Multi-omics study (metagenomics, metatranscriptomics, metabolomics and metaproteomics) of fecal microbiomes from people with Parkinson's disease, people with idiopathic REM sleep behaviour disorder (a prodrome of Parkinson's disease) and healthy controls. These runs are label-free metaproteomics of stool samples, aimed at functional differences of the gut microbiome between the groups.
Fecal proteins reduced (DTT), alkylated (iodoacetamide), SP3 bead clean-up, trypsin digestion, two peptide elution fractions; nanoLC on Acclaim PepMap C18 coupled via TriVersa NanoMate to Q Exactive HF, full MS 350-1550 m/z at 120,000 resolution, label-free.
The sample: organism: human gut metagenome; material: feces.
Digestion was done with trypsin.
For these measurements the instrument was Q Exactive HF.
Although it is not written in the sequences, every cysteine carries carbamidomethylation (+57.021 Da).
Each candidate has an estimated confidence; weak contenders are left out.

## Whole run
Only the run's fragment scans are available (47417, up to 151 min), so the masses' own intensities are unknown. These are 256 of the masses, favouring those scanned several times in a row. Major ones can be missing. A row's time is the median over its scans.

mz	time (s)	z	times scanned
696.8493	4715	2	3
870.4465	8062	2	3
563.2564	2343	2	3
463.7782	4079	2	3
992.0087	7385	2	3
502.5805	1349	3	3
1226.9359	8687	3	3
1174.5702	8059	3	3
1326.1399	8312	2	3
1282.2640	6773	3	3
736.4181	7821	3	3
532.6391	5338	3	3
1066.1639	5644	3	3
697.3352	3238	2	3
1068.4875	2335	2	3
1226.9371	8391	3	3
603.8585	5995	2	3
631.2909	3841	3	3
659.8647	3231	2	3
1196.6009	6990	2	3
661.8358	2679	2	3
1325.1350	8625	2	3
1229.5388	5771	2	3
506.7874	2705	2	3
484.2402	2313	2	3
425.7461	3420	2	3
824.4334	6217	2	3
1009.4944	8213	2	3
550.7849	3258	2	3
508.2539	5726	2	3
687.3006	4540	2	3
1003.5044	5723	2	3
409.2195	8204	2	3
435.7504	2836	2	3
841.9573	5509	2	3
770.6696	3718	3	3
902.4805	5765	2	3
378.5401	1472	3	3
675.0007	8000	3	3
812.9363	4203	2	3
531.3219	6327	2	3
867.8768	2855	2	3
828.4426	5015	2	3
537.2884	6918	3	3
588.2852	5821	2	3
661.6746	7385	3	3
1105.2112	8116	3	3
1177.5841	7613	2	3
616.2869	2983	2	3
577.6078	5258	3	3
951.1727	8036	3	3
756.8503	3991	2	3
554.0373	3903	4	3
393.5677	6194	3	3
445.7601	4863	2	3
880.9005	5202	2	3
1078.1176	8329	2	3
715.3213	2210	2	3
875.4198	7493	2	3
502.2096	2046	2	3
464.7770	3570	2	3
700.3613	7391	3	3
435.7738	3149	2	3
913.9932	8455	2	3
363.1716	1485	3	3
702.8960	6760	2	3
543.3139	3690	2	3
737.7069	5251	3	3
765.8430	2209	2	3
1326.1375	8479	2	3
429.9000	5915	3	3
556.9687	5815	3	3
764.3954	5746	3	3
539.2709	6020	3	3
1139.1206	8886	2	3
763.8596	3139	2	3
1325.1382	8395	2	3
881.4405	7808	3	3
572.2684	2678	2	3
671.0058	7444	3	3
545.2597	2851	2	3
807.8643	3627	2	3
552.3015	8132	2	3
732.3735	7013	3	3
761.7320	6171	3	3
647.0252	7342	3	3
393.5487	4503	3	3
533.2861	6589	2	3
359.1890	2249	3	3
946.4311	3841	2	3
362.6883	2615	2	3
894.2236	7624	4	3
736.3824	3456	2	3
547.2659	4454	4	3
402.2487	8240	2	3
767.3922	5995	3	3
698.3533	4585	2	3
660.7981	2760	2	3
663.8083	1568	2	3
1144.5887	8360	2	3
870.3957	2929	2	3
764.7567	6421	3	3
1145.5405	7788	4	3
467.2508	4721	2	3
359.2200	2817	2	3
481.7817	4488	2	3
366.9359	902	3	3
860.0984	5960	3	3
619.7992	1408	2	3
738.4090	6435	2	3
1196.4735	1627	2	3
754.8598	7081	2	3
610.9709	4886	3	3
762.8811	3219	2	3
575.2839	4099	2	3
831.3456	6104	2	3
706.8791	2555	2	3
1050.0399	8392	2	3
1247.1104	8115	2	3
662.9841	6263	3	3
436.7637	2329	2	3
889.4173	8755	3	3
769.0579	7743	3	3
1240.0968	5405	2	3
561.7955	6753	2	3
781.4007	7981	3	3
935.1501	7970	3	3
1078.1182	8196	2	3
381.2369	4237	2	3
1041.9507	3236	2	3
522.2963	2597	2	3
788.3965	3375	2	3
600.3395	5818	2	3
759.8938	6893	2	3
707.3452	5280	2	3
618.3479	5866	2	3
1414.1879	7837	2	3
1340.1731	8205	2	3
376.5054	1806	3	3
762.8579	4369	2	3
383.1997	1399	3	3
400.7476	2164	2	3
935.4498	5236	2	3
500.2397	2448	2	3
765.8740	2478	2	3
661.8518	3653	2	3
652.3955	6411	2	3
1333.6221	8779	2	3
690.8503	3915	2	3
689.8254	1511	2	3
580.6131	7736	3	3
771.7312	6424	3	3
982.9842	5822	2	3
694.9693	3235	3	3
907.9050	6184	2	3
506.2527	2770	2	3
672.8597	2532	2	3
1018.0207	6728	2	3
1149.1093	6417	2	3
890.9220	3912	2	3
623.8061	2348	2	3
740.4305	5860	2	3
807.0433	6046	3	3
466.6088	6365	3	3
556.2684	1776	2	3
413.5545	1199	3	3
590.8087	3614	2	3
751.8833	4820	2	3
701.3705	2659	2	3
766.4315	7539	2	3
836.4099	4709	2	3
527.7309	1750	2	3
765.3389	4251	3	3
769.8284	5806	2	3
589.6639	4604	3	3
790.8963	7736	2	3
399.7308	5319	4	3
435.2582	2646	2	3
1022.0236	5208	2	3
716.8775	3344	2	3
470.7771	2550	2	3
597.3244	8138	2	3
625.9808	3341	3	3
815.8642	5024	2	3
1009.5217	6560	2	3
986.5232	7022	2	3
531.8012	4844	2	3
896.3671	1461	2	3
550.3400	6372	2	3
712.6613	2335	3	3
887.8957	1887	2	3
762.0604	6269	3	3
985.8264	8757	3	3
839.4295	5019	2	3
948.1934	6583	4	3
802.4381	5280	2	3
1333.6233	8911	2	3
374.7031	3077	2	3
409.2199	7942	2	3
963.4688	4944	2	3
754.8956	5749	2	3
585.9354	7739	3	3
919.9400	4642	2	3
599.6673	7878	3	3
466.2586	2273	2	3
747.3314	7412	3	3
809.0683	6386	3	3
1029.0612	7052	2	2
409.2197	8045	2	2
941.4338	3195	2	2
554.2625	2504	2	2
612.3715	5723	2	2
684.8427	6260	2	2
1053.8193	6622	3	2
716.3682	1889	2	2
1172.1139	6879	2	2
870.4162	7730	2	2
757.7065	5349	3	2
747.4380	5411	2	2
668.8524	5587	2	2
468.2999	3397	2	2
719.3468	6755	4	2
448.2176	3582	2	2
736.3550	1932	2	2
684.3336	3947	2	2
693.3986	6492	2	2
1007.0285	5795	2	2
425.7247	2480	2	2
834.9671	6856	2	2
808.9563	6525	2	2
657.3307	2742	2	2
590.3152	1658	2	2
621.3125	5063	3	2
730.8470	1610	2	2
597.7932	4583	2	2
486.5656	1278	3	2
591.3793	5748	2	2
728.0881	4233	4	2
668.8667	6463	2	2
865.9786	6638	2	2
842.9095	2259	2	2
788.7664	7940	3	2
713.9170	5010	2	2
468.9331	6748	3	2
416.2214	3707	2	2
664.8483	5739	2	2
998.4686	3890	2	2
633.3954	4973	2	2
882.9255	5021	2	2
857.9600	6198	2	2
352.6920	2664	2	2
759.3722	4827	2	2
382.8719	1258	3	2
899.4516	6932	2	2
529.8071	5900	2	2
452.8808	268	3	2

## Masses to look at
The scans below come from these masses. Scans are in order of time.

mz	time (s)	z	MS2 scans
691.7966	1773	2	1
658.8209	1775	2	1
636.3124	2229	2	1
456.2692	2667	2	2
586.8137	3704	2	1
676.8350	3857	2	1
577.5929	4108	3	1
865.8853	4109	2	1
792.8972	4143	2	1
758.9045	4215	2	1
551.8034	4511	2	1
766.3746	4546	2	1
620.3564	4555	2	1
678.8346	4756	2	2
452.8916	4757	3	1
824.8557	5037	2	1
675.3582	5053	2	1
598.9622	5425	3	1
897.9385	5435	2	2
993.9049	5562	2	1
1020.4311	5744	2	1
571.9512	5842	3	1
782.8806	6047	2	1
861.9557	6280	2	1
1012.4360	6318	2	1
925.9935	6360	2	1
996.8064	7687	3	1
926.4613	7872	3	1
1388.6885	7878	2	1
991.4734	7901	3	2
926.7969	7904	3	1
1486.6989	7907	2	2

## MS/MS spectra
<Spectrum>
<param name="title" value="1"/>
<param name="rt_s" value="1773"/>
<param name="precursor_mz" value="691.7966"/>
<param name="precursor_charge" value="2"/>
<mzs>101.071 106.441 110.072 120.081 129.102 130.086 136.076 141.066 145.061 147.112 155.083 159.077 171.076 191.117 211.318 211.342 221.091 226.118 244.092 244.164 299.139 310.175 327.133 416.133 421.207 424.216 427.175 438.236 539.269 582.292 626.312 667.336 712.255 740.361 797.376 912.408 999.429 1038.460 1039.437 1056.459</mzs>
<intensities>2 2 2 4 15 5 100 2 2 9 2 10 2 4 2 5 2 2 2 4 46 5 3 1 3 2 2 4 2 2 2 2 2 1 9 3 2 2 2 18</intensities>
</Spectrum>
Leading candidate: YYGSDGNSTQYK (firm, 99%)
Ions assigned:
* 101.071 = Q immonium
* 129.102 = y1-H2O
* 130.086 = y1-NH3
* 136.076 = Y immonium
* 145.061 = int(GS)
* 147.112 = y1
* 221.091 = int(YG)
* 299.139 = a2
* 310.175 = y2
* 327.133 = b2
* 421.207 = y3-NH3
* 438.236 = y3
* 626.312 = y5
* 740.361 = y6
* 797.376 = y7
* 912.408 = y8
* 999.429 = y9
* 1038.460 = y10-H2O
* 1039.437 = y10-NH3
* 1056.459 = y10

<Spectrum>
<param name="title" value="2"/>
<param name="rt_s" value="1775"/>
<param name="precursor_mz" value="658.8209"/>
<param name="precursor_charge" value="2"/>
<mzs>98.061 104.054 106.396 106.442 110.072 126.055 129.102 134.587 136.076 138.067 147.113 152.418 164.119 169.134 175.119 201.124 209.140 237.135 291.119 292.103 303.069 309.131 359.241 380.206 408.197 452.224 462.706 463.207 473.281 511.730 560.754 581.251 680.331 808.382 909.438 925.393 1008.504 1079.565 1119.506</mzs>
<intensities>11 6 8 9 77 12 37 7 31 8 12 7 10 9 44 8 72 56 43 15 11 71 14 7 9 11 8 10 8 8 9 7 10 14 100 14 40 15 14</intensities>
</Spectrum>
Leading candidate: GNHVTQVEGGYR (firm, 98%)
Ions assigned:
* 110.072 = H immonium
* 136.076 = Y immonium
* 175.119 = y1
* 201.124 = int(VT)
* 209.140 = int(HV-CO)
* 237.135 = int(HV)
* 291.119 = b3-H2O
* 292.103 = b3-NH3
* 309.131 = b3
* 408.197 = b4
* 452.224 = y4
* 680.331 = y6
* 808.382 = y7
* 909.438 = y8
* 1008.504 = y9

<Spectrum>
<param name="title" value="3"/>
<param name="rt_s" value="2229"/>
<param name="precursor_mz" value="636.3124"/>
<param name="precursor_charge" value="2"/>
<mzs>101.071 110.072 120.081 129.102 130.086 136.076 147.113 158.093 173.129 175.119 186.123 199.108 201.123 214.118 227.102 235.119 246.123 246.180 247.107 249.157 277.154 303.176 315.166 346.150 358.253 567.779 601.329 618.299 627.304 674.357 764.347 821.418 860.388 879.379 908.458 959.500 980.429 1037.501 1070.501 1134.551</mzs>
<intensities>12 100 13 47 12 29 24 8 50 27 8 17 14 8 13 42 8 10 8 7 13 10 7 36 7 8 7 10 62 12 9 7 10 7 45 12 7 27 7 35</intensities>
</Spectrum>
Leading candidate: HPESFSNQLGR (firm, 99%)
Ions assigned:
* 101.071 = Q immonium
* 110.072 = H immonium
* 120.081 = F immonium
* 158.093 = y1-NH3
* 175.119 = y1
* 199.108 = int(PE-CO)
* 227.102 = int(PE)
* 235.119 = b2
* 346.150 = b3-H2O
* 567.779 = y10²⁺
* 627.304 = precursor-H2O²⁺
* 674.357 = y6
* 821.418 = y7
* 908.458 = y8
* 1037.501 = y9
* 1134.551 = y10

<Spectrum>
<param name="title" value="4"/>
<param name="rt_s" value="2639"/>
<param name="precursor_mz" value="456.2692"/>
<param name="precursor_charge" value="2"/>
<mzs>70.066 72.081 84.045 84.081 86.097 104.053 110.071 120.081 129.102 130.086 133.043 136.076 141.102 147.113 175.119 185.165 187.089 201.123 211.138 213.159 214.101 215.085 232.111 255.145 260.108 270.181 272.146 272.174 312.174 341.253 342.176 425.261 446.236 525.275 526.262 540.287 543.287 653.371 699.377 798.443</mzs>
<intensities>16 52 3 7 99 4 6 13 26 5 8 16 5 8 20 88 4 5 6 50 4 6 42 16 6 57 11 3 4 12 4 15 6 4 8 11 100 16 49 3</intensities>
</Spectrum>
Leading candidate: LVGVPSSPR (firm, 99%)
Ions assigned:
* 70.066 = P immonium
* 72.081 = V immonium
* 86.097 = L/I immonium
* 175.119 = y1
* 185.165 = a2
* 213.159 = b2
* 255.145 = y2-NH3
* 270.181 = b3
* 272.146 = y5²⁺
* 272.174 = y2
* 342.176 = y3-NH3
* 446.236 = y4
* 525.275 = y5-H2O
* 526.262 = y5-NH3
* 543.287 = y5
* 699.377 = y7
* 798.443 = y8

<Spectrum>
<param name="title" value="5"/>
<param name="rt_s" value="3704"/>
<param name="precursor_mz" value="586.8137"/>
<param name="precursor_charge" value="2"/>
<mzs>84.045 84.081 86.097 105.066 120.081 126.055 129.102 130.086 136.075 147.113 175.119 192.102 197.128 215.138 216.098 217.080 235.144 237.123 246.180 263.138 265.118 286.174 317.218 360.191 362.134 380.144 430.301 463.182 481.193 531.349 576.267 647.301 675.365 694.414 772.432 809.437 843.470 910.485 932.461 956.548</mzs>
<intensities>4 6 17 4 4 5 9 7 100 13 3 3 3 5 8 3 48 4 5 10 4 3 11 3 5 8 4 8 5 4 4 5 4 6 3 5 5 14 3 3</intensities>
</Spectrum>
Leading candidate: VYTDYTIAVK (firm, 99%)
Ions assigned:
* 84.081 = K-NH3 immonium
* 86.097 = L/I immonium
* 129.102 = y1-H2O
* 130.086 = y1-NH3
* 136.075 = Y immonium
* 147.113 = y1
* 197.128 = int(TI-H2O)
* 215.138 = int(TI)
* 217.080 = int(TD)
* 235.144 = a2
* 237.123 = int(YT-CO)
* 246.180 = y2
* 263.138 = b2
* 265.118 = int(YT)
* 286.174 = int(TIA)
* 317.218 = y3
* 362.134 = int(YTD-H2O)
* 380.144 = int(YTD)
* 430.301 = y4
* 481.193 = int(TDYT)
* 531.349 = y5
* 694.414 = y6
* 809.437 = y7
* 910.485 = y8

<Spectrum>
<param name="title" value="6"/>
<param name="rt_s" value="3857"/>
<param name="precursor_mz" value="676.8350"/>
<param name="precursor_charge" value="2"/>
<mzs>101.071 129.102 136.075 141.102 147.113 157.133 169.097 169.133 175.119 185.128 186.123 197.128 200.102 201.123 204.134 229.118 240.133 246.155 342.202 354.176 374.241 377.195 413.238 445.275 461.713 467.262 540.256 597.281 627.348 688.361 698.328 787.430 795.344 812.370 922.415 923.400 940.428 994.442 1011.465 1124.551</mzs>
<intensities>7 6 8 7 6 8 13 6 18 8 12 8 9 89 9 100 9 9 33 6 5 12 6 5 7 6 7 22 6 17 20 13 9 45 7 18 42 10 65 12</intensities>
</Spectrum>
Leading candidate: DLLAQNTGYMAR (firm, 99%)
Ions assigned:
* 101.071 = Q immonium
* 136.075 = Y immonium
* 157.133 = int(LA-CO)
* 175.119 = y1
* 185.128 = int(LA)
* 200.102 = int(AQ)
* 201.123 = a2
* 229.118 = b2
* 246.155 = y2
* 342.202 = b3
* 377.195 = y3
* 413.238 = b4
* 461.713 = y8-H2O²⁺
* 540.256 = y4
* 597.281 = y5
* 698.328 = y6
* 795.344 = y7-NH3
* 812.370 = y7
* 922.415 = y8-H2O
* 923.400 = y8-NH3
* 940.428 = y8
* 994.442 = y9-NH3
* 1011.465 = y9
* 1124.551 = y10

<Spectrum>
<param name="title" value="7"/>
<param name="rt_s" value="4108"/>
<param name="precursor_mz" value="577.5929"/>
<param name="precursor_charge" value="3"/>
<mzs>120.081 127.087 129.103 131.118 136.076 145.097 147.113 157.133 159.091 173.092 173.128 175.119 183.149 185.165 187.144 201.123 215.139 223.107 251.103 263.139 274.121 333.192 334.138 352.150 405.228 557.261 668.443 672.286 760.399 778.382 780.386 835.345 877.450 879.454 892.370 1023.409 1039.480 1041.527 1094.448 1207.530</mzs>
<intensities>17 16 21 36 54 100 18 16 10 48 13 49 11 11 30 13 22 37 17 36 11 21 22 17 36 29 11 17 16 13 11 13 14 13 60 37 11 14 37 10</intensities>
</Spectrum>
Leading candidate: TASYTLAMGYDNMHR (firm, 99%)
Ions assigned:
* 136.076 = Y immonium
* 145.097 = a2
* 173.092 = b2
* 175.119 = y1
* 187.144 = int(TL-CO)
* 215.139 = int(TL)
* 223.107 = int(SY-CO)
* 251.103 = int(SY)
* 334.138 = int(SYT-H2O)
* 352.150 = int(SYT)
* 557.261 = y4
* 672.286 = y5
* 835.345 = y6
* 892.370 = y7
* 1023.409 = y8
* 1094.448 = y9
* 1207.530 = y10

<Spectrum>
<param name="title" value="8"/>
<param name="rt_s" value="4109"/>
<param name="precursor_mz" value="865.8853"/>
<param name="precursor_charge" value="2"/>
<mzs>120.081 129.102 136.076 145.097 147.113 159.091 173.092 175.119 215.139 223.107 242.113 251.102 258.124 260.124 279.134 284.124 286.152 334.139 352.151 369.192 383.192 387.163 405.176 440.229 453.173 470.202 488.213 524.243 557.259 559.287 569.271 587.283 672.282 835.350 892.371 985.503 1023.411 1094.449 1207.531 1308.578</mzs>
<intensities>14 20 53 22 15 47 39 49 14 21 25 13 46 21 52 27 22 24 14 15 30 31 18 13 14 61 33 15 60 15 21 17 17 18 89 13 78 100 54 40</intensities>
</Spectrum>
Same neutral mass as scan 7, at another charge and at about the same time. The peaks in common include that scan's y1, y4, y5, y6, y7, y8, y9 and y10.
Leading candidate: TASYTLAMGYDNMHR (firm, 99%)
Ions assigned:
* 136.076 = Y immonium
* 145.097 = a2
* 173.092 = b2
* 175.119 = y1
* 215.139 = int(TL)
* 223.107 = int(SY-CO)
* 242.113 = b3-H2O
* 251.102 = int(SY)
* 260.124 = b3
* 334.139 = int(SYT-H2O)
* 352.151 = int(SYT)
* 405.176 = b4-H2O
* 557.259 = y4
* 672.282 = y5
* 835.350 = y6
* 892.371 = y7
* 1023.411 = y8
* 1094.449 = y9
* 1207.531 = y10
* 1308.578 = y11

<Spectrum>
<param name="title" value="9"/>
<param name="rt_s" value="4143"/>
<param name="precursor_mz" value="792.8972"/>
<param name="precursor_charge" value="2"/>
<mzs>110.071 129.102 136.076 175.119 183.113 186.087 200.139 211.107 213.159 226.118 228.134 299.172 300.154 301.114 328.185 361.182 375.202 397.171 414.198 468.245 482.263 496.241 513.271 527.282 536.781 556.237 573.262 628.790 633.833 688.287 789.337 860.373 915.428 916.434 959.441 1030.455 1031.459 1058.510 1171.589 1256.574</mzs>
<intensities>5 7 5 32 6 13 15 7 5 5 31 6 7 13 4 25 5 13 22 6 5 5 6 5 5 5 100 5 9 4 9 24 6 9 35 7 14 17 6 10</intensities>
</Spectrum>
Leading candidate: LNADLVVATDPDADR (firm, 99%)
Ions assigned:
* 175.119 = y1
* 186.087 = int(NA)
* 200.139 = a2
* 211.107 = b2-NH3
* 213.159 = int(LV)
* 228.134 = b2
* 299.172 = b3
* 300.154 = int(ADL)
* 301.114 = int(NAD)
* 328.185 = int(DLV)
* 361.182 = y3
* 397.171 = b4-NH3
* 414.198 = b4
* 527.282 = b5
* 556.237 = y5-NH3
* 573.262 = y5
* 688.287 = y6
* 789.337 = y7
* 860.373 = y8
* 959.441 = y9
* 1058.510 = y10
* 1171.589 = y11

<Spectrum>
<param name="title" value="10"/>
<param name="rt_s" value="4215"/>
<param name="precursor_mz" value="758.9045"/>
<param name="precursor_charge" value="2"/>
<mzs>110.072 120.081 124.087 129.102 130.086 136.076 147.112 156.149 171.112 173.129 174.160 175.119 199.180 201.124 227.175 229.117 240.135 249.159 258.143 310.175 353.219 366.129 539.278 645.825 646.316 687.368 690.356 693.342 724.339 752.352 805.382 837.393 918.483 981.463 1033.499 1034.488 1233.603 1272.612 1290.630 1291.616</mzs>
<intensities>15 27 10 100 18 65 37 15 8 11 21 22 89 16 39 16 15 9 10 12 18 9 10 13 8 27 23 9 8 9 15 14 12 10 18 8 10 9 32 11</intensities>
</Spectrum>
Leading candidate: LLGSIEIDHTQYK (firm, 99%)
Ions assigned:
* 110.072 = H immonium
* 129.102 = y1-H2O
* 130.086 = y1-NH3
* 136.076 = Y immonium
* 147.112 = y1
* 171.112 = int(LG)
* 173.129 = int(SI-CO)
* 199.180 = a2
* 201.124 = int(SI)
* 227.175 = b2
* 229.117 = int(ID)
* 240.135 = int(LGS-H2O)
* 258.143 = int(LGS)
* 310.175 = y2
* 353.219 = b4-H2O
* 539.278 = y4
* 645.825 = y11²⁺
* 1033.499 = y8
* 1233.603 = y10
* 1272.612 = y11-H2O
* 1290.630 = y11

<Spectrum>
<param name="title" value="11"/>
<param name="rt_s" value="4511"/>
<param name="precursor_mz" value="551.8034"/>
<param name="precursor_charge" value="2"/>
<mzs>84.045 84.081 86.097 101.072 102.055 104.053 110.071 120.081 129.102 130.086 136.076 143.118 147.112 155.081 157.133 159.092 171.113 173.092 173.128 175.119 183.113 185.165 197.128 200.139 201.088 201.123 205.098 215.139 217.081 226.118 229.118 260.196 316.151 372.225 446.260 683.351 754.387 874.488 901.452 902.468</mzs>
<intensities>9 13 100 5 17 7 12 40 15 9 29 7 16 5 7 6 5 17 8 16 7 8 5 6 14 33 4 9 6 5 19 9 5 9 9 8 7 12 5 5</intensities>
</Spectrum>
Leading candidate: VESDLLGELK (good, 85%)
Ions assigned:
* 84.045 = E-H2O immonium
* 84.081 = K-NH3 immonium
* 86.097 = L/I immonium
* 102.055 = E immonium
* 129.102 = y1-H2O
* 130.086 = y1-NH3
* 143.118 = int(LG-CO)
* 147.112 = y1
* 171.113 = int(LG)
* 201.123 = a2
* 217.081 = int(ES)
* 229.118 = b2
* 260.196 = y2
* 316.151 = b3
* 446.260 = y4
* 874.488 = y8

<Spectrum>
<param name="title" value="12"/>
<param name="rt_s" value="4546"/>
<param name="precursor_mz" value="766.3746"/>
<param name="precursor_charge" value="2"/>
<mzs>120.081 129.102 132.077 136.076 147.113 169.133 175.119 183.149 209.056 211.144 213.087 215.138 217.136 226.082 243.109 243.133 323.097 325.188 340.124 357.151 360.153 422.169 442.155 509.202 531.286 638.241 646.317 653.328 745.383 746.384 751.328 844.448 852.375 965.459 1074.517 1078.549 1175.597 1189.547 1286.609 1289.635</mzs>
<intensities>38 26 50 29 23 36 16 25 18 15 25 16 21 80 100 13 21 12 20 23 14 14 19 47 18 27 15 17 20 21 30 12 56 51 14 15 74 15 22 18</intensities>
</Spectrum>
Leading candidate: NQNPILTLESCDK (firm, 99%)
Ions assigned:
* 129.102 = y1-H2O
* 147.113 = y1
* 183.149 = int(PI-CO)
* 211.144 = int(PI)
* 215.138 = int(LT)
* 226.082 = b2-NH3
* 243.109 = b2
* 243.133 = int(LE)
* 325.188 = int(NPI)
* 340.124 = b3-NH3
* 357.151 = b3
* 422.169 = y3
* 509.202 = y4
* 638.241 = y5
* 751.328 = y6
* 852.375 = y7
* 965.459 = y8
* 1078.549 = y9
* 1175.597 = y10
* 1289.635 = y11

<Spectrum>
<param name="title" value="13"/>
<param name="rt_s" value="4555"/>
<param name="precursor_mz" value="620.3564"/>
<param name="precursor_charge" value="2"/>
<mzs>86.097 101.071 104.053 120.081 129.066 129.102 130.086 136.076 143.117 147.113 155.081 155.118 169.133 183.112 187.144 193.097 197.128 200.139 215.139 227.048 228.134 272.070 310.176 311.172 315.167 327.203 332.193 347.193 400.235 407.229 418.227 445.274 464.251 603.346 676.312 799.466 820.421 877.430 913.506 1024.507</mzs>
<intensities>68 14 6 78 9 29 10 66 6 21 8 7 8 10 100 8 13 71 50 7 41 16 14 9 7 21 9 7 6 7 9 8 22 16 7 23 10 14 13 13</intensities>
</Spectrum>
Leading candidate: NLVNPVSALQGK (firm, 99%)
Ions assigned:
* 86.097 = L/I immonium
* 101.071 = Q immonium
* 129.102 = y1-H2O
* 130.086 = y1-NH3
* 147.113 = y1
* 200.139 = a2
* 228.134 = b2
* 310.176 = b3-NH3
* 311.172 = int(VNP)
* 315.167 = y3-NH3
* 327.203 = b3
* 332.193 = y3
* 400.235 = y8²⁺
* 445.274 = y4
* 603.346 = y6
* 799.466 = y8
* 913.506 = y9

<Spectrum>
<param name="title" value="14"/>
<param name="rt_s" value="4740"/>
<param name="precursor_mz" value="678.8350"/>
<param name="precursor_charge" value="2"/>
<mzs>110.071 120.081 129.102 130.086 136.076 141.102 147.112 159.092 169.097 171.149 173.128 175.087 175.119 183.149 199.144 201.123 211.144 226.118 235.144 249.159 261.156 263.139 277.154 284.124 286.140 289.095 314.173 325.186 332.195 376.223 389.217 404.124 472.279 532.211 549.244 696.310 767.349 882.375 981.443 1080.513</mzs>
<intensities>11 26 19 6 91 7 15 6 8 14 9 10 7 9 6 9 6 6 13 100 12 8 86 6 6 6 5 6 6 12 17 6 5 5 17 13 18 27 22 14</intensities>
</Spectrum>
Leading candidate: LYVVDAFCGANK (firm, 99%)
Ions assigned:
* 120.081 = F immonium
* 129.102 = y1-H2O
* 130.086 = y1-NH3
* 136.076 = Y immonium
* 147.112 = y1
* 171.149 = int(VV-CO)
* 199.144 = int(VV)
* 235.144 = int(YV-CO)
* 249.159 = a2
* 261.156 = y2
* 263.139 = int(YV)
* 277.154 = b2
* 286.140 = int(VDA)
* 289.095 = int(CGA)
* 314.173 = int(VVD)
* 332.195 = y3
* 376.223 = b3
* 389.217 = y4
* 549.244 = y5
* 696.310 = y6
* 767.349 = y7
* 882.375 = y8
* 981.443 = y9
* 1080.513 = y10

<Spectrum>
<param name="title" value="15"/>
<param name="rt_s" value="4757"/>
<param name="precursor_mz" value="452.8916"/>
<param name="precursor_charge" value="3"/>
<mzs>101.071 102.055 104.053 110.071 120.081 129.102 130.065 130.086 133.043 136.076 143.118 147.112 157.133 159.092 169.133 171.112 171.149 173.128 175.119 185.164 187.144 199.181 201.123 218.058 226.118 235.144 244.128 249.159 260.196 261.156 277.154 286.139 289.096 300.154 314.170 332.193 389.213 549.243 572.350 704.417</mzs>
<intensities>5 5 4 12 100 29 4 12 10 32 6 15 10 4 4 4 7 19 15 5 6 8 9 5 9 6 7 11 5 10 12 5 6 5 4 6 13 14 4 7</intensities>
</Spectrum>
The same neutral mass as scan 14, at another charge and at about the same time. Recurring here: scan 14's b2, y1, y2, y3, y4 and y5.
Leading candidate: LYVVDAFCGANK (firm, 99%)
Ions assigned:
* 120.081 = F immonium
* 129.102 = y1-H2O
* 130.086 = y1-NH3
* 133.043 = C(cam) immonium
* 136.076 = Y immonium
* 147.112 = y1
* 218.058 = int(CG)
* 244.128 = y2-NH3
* 249.159 = a2
* 261.156 = y2
* 277.154 = b2
* 286.139 = int(VDA)
* 289.096 = int(CGA)
* 314.170 = int(VVD)
* 332.193 = y3
* 389.213 = y4
* 549.243 = y5

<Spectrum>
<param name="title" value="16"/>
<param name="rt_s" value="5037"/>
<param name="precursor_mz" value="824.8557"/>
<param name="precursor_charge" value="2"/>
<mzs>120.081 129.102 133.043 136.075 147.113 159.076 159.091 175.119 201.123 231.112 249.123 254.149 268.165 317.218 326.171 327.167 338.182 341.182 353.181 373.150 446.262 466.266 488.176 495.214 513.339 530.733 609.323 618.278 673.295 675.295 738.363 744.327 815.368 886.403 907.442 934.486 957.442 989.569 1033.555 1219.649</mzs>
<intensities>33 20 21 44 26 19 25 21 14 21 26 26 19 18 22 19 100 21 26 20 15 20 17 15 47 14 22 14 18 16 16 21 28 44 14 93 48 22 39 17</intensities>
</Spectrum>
Leading candidate: EFNDWAAAAGYDYR (firm, 99%)
Ions assigned:
* 120.081 = F immonium
* 136.075 = Y immonium
* 159.091 = W immonium
* 175.119 = y1
* 249.123 = a2
* 338.182 = y2
* 373.150 = b3-H2O
* 488.176 = b4-H2O
* 673.295 = y5
* 744.327 = y6
* 815.368 = y7
* 886.403 = y8
* 957.442 = y9

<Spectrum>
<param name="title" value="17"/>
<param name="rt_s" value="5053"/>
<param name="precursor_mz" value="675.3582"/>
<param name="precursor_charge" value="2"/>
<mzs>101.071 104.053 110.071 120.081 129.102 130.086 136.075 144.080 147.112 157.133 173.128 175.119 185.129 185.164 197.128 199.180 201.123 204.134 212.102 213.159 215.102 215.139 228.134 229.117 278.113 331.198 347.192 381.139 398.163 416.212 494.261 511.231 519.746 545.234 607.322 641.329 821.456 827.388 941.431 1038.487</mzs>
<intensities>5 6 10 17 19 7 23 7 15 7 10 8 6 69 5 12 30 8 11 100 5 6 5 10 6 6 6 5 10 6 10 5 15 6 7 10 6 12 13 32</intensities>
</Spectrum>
Leading candidate: VLVPNGEFFAEK (firm, 99%)
Ions assigned:
* 120.081 = F immonium
* 129.102 = y1-H2O
* 130.086 = y1-NH3
* 147.112 = y1
* 185.164 = a2
* 197.128 = int(VP)
* 212.102 = int(PN)
* 213.159 = b2
* 347.192 = y3
* 398.163 = int(PNGE)
* 494.261 = y4
* 511.231 = y9-NH3²⁺
* 519.746 = y9²⁺
* 545.234 = int(PNGEF)
* 641.329 = y5
* 827.388 = y7
* 941.431 = y8
* 1038.487 = y9

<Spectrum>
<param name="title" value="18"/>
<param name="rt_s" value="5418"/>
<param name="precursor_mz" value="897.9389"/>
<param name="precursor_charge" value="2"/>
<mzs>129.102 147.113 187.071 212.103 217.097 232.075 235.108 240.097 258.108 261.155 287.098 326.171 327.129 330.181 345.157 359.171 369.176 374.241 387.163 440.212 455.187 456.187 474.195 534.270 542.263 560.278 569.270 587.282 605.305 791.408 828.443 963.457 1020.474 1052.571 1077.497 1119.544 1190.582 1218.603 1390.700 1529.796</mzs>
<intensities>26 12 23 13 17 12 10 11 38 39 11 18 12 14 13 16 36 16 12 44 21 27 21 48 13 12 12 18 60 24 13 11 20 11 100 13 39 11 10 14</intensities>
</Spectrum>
Leading candidate: EGAFSLIGGGDSVACINK (firm, 99%)
Ions assigned:
* 129.102 = y1-H2O
* 147.113 = y1
* 187.071 = b2
* 217.097 = int(FS-H2O)
* 232.075 = int(AC)
* 235.108 = int(FS)
* 240.097 = b3-H2O
* 258.108 = b3
* 261.155 = y2
* 287.098 = int(GGGD)
* 345.157 = int(ACI)
* 374.241 = y3
* 387.163 = b4-H2O
* 474.195 = b5-H2O
* 534.270 = y4
* 587.282 = b6-H2O
* 605.305 = y5
* 791.408 = y7
* 963.457 = y9
* 1020.474 = y10
* 1077.497 = y11
* 1390.700 = y14
Another precursor seems to contribute: KVVISAPAGNDLPTIVYNTNHETLK, 3+, precursor 898.82. Ions: b11 1052.571, y9 1119.544, y10 1218.603, y13 1529.796

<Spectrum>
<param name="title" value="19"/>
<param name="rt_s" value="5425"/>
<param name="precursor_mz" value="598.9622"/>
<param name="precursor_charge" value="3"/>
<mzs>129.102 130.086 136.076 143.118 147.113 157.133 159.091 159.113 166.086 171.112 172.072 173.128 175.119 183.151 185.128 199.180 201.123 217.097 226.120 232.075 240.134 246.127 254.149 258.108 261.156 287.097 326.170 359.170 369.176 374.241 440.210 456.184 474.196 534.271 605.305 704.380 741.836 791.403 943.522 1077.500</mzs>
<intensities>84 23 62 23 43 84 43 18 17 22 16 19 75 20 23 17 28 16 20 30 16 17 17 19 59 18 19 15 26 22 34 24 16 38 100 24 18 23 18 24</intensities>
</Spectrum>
The same neutral mass as scan 18, in a different charge state and at about the same time. Shared peaks include scan 18's b3, y1, y2, y3, y4, y5, y7 and y11.
Leading candidate: EGAFSLIGGGDSVACINK (firm, 99%)
Ions assigned:
* 129.102 = y1-H2O
* 130.086 = y1-NH3
* 147.113 = y1
* 172.072 = int(GGG)
* 258.108 = b3
* 261.156 = y2
* 287.097 = int(GGGD)
* 374.241 = y3
* 474.196 = b5-H2O
* 534.271 = y4
* 605.305 = y5
* 704.380 = y6
* 791.403 = y7
* 1077.500 = y11

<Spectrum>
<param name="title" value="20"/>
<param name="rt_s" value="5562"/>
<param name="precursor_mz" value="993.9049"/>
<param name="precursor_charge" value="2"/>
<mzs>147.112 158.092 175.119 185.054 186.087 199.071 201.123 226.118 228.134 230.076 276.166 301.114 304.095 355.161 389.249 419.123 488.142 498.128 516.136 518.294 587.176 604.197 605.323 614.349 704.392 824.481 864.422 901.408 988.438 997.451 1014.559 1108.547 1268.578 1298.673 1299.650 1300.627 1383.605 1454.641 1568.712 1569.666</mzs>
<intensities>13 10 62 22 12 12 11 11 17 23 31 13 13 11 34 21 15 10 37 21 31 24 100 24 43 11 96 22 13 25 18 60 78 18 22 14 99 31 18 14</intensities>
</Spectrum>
Leading candidate: DGMDNADCIMCVSELTR (firm, 99%)
Ions assigned:
* 158.092 = y1-NH3
* 175.119 = y1
* 186.087 = int(NA)
* 230.076 = int(DN)
* 276.166 = y2
* 301.114 = int(DNA)
* 304.095 = b3
* 389.249 = y3
* 419.123 = b4
* 516.136 = b5-NH3
* 518.294 = y4
* 587.176 = b6-NH3
* 604.197 = b6
* 605.323 = y5
* 704.392 = y6
* 864.422 = y7
* 1108.547 = y9
* 1268.578 = y10
* 1383.605 = y11
* 1454.641 = y12

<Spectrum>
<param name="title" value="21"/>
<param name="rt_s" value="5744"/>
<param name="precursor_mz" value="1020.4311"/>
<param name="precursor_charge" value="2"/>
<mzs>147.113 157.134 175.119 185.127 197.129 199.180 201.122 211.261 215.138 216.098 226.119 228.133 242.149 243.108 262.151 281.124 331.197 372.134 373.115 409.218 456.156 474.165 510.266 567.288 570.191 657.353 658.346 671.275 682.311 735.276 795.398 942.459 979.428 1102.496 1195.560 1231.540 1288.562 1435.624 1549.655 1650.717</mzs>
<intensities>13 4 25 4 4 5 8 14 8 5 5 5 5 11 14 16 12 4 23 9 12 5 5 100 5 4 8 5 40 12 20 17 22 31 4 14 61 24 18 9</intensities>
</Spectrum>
Leading candidate: QGGM(+15.99)TNFGECFIDGTFSR (firm, 99%)
Ions assigned:
* 175.119 = y1
* 216.098 = int(TN)
* 243.108 = b3
* 262.151 = y2
* 372.134 = b4-H2O
* 373.115 = b4-NH3
* 409.218 = y3
* 474.165 = b5-NH3
* 510.266 = y4
* 567.288 = y5
* 682.311 = y6
* 735.276 = b7-NH3
* 795.398 = y7
* 942.459 = y8
* 1102.496 = y9
* 1231.540 = y10
* 1288.562 = y11
* 1435.624 = y12
* 1549.655 = y13
* 1650.717 = y14

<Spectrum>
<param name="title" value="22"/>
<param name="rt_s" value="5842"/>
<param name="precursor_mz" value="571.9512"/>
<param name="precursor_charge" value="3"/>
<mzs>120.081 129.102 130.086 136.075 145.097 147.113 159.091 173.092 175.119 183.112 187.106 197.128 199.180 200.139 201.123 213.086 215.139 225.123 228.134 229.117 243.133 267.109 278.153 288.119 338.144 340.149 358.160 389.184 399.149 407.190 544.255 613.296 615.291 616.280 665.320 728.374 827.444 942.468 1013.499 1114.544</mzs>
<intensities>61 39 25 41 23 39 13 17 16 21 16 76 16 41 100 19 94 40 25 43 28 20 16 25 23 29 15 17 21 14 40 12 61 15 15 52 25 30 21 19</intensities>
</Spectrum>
Leading candidate: ELDLETADVIAHEMK (firm, 99%)
Ions assigned:
* 129.102 = y1-H2O
* 130.086 = y1-NH3
* 145.097 = int(TA-CO)
* 147.113 = y1
* 173.092 = int(TA)
* 201.123 = int(LD-CO)
* 215.139 = a2
* 225.123 = b2-H2O
* 229.117 = int(LD)
* 243.133 = b2
* 267.109 = int(HE)
* 278.153 = y2
* 288.119 = int(TAD)
* 338.144 = int(AHE)
* 340.149 = b3-H2O
* 358.160 = b3
* 389.184 = y3-H2O
* 544.255 = y4
* 613.296 = y11-H2O²⁺
* 615.291 = y5
* 728.374 = y6
* 827.444 = y7
* 942.468 = y8
* 1013.499 = y9
* 1114.544 = y10

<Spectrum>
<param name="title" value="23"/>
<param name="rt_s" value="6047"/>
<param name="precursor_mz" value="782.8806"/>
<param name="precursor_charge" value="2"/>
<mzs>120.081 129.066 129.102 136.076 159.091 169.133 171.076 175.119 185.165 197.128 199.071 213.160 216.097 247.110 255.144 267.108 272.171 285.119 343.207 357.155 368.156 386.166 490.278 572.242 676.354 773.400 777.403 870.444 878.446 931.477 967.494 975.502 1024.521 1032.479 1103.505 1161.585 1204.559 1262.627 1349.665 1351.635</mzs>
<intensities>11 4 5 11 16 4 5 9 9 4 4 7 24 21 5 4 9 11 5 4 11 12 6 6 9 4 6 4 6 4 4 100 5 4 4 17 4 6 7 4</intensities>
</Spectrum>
Leading candidate: TNSTWPTTWFAPR (firm, 99%)
Ions assigned:
* 120.081 = F immonium
* 159.091 = W immonium
* 175.119 = y1
* 199.071 = b2-NH3
* 216.097 = b2
* 255.144 = y2-NH3
* 272.171 = y2
* 285.119 = b3-H2O
* 343.207 = y3
* 386.166 = b4-H2O
* 490.278 = y4
* 572.242 = b5-H2O
* 676.354 = y5
* 777.403 = y6
* 878.446 = y7
* 975.502 = y8
* 1161.585 = y9
* 1262.627 = y10
* 1349.665 = y11

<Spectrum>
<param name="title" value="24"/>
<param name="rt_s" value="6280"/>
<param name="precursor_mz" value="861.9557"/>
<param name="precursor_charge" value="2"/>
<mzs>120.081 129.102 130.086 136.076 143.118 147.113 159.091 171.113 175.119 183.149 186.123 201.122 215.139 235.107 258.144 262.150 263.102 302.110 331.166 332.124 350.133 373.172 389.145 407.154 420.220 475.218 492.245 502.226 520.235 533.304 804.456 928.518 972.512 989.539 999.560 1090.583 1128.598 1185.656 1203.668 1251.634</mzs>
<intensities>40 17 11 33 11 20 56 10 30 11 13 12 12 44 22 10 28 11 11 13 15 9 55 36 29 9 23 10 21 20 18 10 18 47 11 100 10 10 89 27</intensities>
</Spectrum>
Leading candidate: DFSGILTQGGTILGTSR (firm, 99%)
Ions assigned:
* 120.081 = F immonium
* 143.118 = int(GI-CO)
* 171.113 = int(GI)
* 175.119 = y1
* 215.139 = int(LT)
* 235.107 = a2
* 258.144 = int(SGI)
* 262.150 = y2
* 263.102 = b2
* 332.124 = b3-H2O
* 350.133 = b3
* 389.145 = b4-H2O
* 407.154 = b4
* 420.220 = y4
* 492.245 = a5
* 502.226 = b5-H2O
* 520.235 = b5
* 533.304 = y5
* 804.456 = y8
* 972.512 = y10-NH3
* 989.539 = y10
* 1090.583 = y11
* 1185.656 = y12-H2O
* 1203.668 = y12

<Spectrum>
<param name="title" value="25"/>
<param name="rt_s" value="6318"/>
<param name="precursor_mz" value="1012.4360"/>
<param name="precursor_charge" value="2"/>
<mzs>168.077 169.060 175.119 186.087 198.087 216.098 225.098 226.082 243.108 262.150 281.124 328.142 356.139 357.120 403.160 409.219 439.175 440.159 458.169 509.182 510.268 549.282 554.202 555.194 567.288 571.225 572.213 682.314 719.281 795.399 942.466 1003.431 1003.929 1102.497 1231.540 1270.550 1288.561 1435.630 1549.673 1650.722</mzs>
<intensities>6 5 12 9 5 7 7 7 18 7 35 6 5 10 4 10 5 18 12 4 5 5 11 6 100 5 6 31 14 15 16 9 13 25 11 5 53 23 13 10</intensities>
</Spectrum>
Against scan 21, this peptide measures about 15.99 Da lighter. Recurring here: scan 21's y7, y8, y9, y10, y11, y12, y13 and y14.
Leading candidate: QGGMTNFGECFIDGTFSR (firm, 99%)
Ions assigned:
* 168.077 = b2-H2O
* 169.060 = b2-NH3
* 175.119 = y1
* 186.087 = b2
* 198.087 = int(TN-H2O)
* 216.098 = int(TN)
* 225.098 = b3-H2O
* 226.082 = b3-NH3
* 243.108 = b3
* 262.150 = y2
* 356.139 = b4-H2O
* 357.120 = b4-NH3
* 409.219 = y3
* 458.169 = b5-NH3
* 510.268 = y4
* 549.282 = y5-H2O
* 567.288 = y5
* 571.225 = b6-H2O
* 572.213 = b6-NH3
* 682.314 = y6
* 719.281 = b7-NH3
* 795.399 = y7
* 942.466 = y8
* 1003.431 = precursor-H2O²⁺
* 1003.929 = precursor-NH3²⁺
* 1102.497 = y9
* 1231.540 = y10
* 1270.550 = y11-H2O
* 1288.561 = y11
* 1435.630 = y12
* 1549.673 = y13
* 1650.722 = y14

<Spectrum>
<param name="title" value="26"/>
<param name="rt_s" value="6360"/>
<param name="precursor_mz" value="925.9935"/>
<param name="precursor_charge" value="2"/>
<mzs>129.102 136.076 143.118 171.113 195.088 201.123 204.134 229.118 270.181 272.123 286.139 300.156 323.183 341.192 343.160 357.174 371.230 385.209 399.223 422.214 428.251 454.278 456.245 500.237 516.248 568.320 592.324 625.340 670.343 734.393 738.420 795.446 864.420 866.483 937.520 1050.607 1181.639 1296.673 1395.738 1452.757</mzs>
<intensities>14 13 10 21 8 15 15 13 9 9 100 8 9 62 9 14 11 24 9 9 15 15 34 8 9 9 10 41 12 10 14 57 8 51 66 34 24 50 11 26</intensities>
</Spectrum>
Leading candidate: VADLGVDMLAAGIGNIHGK (firm, 99%)
Ions assigned:
* 129.102 = y1-H2O
* 143.118 = a2
* 171.113 = b2
* 195.088 = int(HG)
* 201.123 = int(DL-CO)
* 204.134 = y2
* 229.118 = int(DL)
* 270.181 = int(LGV)
* 272.123 = int(GVD)
* 286.139 = b3
* 300.156 = int(ADL)
* 323.183 = y3-H2O
* 341.192 = y3
* 357.174 = int(ADLG)
* 371.230 = a4
* 385.209 = int(DLGV)
* 399.223 = b4
* 422.214 = int(GNIH)
* 428.251 = a5
* 454.278 = y4
* 456.245 = b5
* 568.320 = y5
* 625.340 = y6
* 670.343 = b7
* 738.420 = y7
* 795.446 = y8
* 866.483 = y9
* 937.520 = y10
* 1050.607 = y11
* 1181.639 = y12
* 1296.673 = y13
* 1395.738 = y14
* 1452.757 = y15

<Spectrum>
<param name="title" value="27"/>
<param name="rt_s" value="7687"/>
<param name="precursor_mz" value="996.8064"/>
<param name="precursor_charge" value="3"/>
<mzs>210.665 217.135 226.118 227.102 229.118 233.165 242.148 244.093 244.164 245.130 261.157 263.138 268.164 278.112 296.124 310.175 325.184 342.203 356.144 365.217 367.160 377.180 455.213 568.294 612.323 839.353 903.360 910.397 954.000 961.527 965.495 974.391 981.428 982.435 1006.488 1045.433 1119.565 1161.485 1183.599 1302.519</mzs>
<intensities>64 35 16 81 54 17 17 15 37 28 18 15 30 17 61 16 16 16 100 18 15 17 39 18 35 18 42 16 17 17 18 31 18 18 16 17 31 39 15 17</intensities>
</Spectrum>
Leading candidate: VYNFSAGPAVLPEEVLQEAAAEM(+15.99)MDYK (tentative, 50%); or VYNFSAGPAVLPEEVLQEAAAEMM(+15.99)DYK (tentative, 40%)
Ions assigned for the leading candidate:
* 226.118 = int(AGP)
* 245.130 = b2-H2O
* 263.138 = b2
* 268.164 = int(PAV)
* 310.175 = y2
* 325.184 = int(GPAV)
* 342.203 = int(EVL)
* 356.144 = int(PEE)
* 377.180 = b3
* 455.213 = int(PEEV)
* 568.294 = int(PEEVL)
* 839.353 = y7-CH4SO
* 903.360 = y7
* 910.397 = y8-CH4SO
* 974.391 = y8
* 981.428 = y9-CH4SO
* 982.435 = y9-CH4SO 13C
* 1006.488 = b10
* 1045.433 = y9
* 1119.565 = b11
* 1302.519 = y11

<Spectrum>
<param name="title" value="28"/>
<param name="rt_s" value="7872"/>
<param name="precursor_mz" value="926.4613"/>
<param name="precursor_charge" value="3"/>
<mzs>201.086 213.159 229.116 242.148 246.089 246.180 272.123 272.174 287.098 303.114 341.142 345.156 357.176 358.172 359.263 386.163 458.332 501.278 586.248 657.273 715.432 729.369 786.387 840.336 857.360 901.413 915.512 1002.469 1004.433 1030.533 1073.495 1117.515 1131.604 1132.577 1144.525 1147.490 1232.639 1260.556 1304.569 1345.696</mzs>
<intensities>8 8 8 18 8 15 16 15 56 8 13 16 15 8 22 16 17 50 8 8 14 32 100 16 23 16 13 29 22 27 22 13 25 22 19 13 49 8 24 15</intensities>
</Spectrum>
Leading candidate: DGNVEAAEAFLQWLTTDEAQEVLVK with an M+1 precursor (firm, 99%)
Ions assigned:
* 201.086 = int(EA)
* 213.159 = int(VL)
* 229.116 = int(VE)
* 242.148 = int(LQ)
* 246.180 = y2
* 272.123 = int(EAA)
* 287.098 = b3
* 357.176 = int(QEV)
* 358.172 = a4
* 359.263 = y3
* 386.163 = b4
* 458.332 = y4
* 586.248 = b6
* 657.273 = b7
* 715.432 = y6
* 840.336 = b9-NH3
* 857.360 = b9
* 915.512 = y8
* 1004.433 = b10
* 1030.533 = y9
* 1117.515 = b11
* 1131.604 = y10
* 1232.639 = y11
* 1345.696 = y12

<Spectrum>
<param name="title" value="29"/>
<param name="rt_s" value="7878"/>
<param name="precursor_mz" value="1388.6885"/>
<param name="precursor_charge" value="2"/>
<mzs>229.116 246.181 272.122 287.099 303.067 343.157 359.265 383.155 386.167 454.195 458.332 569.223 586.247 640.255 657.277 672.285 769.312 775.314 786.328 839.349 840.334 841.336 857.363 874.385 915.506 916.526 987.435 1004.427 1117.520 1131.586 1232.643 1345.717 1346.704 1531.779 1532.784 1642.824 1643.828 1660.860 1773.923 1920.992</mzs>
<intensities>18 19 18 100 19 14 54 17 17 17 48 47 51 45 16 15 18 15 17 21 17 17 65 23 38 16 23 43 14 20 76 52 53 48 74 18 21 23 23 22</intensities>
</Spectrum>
Leading candidate: DGNVEAAEAFLQWLTTDEAQEVLVK (firm, 99%)
Ions assigned:
* 229.116 = int(VE)
* 246.181 = y2
* 272.122 = int(EAA)
* 287.099 = b3
* 359.265 = y3
* 386.167 = b4
* 458.332 = y4
* 569.223 = b6-NH3
* 586.247 = b6
* 640.255 = b7-NH3
* 657.277 = b7
* 769.312 = b8-NH3
* 786.328 = b8
* 839.349 = b9-H2O
* 840.334 = b9-NH3
* 841.336 = b9-NH3 13C
* 857.363 = b9
* 915.506 = y8
* 1004.427 = b10
* 1117.520 = b11
* 1131.586 = y10
* 1232.643 = y11
* 1345.717 = y12
* 1531.779 = y13
* 1532.784 = y13 13C
* 1642.824 = y14-NH3
* 1643.828 = y14-NH3 13C

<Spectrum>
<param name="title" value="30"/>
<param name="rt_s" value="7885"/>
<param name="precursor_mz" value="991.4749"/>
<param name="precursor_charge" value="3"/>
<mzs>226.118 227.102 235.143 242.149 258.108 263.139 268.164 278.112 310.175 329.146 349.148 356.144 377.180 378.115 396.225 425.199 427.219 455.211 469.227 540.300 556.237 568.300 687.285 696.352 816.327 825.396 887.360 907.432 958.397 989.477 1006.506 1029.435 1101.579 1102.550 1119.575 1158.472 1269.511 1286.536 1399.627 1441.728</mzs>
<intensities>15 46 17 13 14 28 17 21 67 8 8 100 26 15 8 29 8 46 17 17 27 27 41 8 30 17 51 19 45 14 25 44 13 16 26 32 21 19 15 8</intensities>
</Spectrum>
Leading candidate: VYNFSAGPAVLPEEVLQEAAAEMMDYK (firm, 99%)
Ions assigned:
* 226.118 = int(AGP)
* 227.102 = int(PE)
* 235.143 = a2
* 242.149 = int(LQ)
* 258.108 = int(QE)
* 263.139 = b2
* 268.164 = int(PAV)
* 278.112 = int(YN)
* 310.175 = y2
* 329.146 = int(QEA)
* 349.148 = int(NFS)
* 356.144 = int(PEE)
* 377.180 = b3
* 378.115 = int(MMD)
* 425.199 = y3
* 455.211 = int(PEEV)
* 469.227 = int(LPEE)
* 556.237 = y4
* 568.300 = int(PEEVL)
* 687.285 = y5
* 696.352 = int(PEEVLQ)
* 816.327 = y6
* 887.360 = y7
* 907.432 = b9
* 958.397 = y8
* 989.477 = b10-NH3
* 1006.506 = b10
* 1029.435 = y9
* 1101.579 = b11-H2O
* 1102.550 = b11-NH3
* 1119.575 = b11
* 1158.472 = y10
* 1269.511 = y11-NH3
* 1286.536 = y11
* 1399.627 = y12

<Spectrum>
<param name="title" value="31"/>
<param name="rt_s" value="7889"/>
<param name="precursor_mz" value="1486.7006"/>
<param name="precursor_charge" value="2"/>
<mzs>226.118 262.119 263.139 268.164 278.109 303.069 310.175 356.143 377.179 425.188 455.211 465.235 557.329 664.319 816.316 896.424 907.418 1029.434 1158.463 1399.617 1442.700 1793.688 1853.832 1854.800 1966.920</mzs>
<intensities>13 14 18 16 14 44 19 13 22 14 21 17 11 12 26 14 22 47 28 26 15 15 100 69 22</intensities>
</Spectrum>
Same neutral mass as scan 30, in a different charge state and at about the same time. Shared peaks include scan 30's b2, b3, b9, y2, y6, y9, y10 and y12.
Leading candidate: VYNFSAGPAVLPEEVLQEAAAEMMDYK (good, 90%)
Ions assigned:
* 226.118 = int(AGP)
* 262.119 = int(NF)
* 263.139 = b2
* 268.164 = int(PAV)
* 310.175 = y2
* 356.143 = int(PEE)
* 377.179 = b3
* 455.211 = int(PEEV)
* 664.319 = b6-H2O
* 816.316 = y6
* 907.418 = b9
* 1029.434 = y9
* 1158.463 = y10
* 1399.617 = y12
* 1853.832 = y16
* 1966.920 = y17

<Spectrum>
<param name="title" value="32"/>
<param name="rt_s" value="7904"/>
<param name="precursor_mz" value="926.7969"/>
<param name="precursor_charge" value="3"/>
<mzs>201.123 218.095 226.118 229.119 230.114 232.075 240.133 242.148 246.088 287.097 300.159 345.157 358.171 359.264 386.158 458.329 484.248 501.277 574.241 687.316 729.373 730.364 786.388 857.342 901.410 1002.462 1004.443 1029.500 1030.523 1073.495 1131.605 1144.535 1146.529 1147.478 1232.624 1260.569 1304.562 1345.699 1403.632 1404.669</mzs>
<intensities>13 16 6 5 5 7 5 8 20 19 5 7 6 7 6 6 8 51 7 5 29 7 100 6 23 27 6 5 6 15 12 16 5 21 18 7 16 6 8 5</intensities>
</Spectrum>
Leading candidate: DGNVEAAEAFLQWLTTDEAQEVLVK with an M+2 precursor (good, 90%)
Ions assigned:
* 287.097 = b3
* 358.171 = a4
* 359.264 = y3
* 386.158 = b4
* 458.329 = y4
* 857.342 = b9
* 1004.443 = b10
* 1030.523 = y9
* 1131.605 = y10
* 1232.624 = y11
* 1345.699 = y12

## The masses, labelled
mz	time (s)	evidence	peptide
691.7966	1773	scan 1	YYGSDGNSTQYK
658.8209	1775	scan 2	GNHVTQVEGGYR
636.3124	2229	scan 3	HPESFSNQLGR
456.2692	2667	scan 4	LVGVPSSPR
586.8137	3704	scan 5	VYTDYTIAVK
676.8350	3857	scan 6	DLLAQNTGYMAR
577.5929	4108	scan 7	TASYTLAMGYDNMHR
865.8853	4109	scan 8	TASYTLAMGYDNMHR
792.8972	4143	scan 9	LNADLVVATDPDADR
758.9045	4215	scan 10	LLGSIEIDHTQYK
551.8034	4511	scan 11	VESDLLGELK
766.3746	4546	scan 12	NQNPILTLESCDK
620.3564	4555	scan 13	NLVNPVSALQGK
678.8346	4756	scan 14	LYVVDAFCGANK
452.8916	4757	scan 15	LYVVDAFCGANK
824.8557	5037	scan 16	EFNDWAAAAGYDYR
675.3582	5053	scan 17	VLVPNGEFFAEK
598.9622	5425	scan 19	EGAFSLIGGGDSVACINK
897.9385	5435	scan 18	EGAFSLIGGGDSVACINK
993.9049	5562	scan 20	DGMDNADCIMCVSELTR
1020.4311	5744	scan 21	QGGM(+15.99)TNFGECFIDGTFSR
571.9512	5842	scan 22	ELDLETADVIAHEMK
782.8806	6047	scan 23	TNSTWPTTWFAPR
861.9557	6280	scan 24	DFSGILTQGGTILGTSR
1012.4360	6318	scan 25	QGGMTNFGECFIDGTFSR
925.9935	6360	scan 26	VADLGVDMLAAGIGNIHGK
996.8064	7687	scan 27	VYNFSAGPAVLPEEVLQEAAAEM(+15.99)MDYK (site uncertain)
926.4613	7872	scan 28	DGNVEAAEAFLQWLTTDEAQEVLVK with an M+1 precursor
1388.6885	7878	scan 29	DGNVEAAEAFLQWLTTDEAQEVLVK
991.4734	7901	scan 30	VYNFSAGPAVLPEEVLQEAAAEMMDYK
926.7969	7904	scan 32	DGNVEAAEAFLQWLTTDEAQEVLVK with an M+2 precursor
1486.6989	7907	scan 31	VYNFSAGPAVLPEEVLQEAAAEMMDYK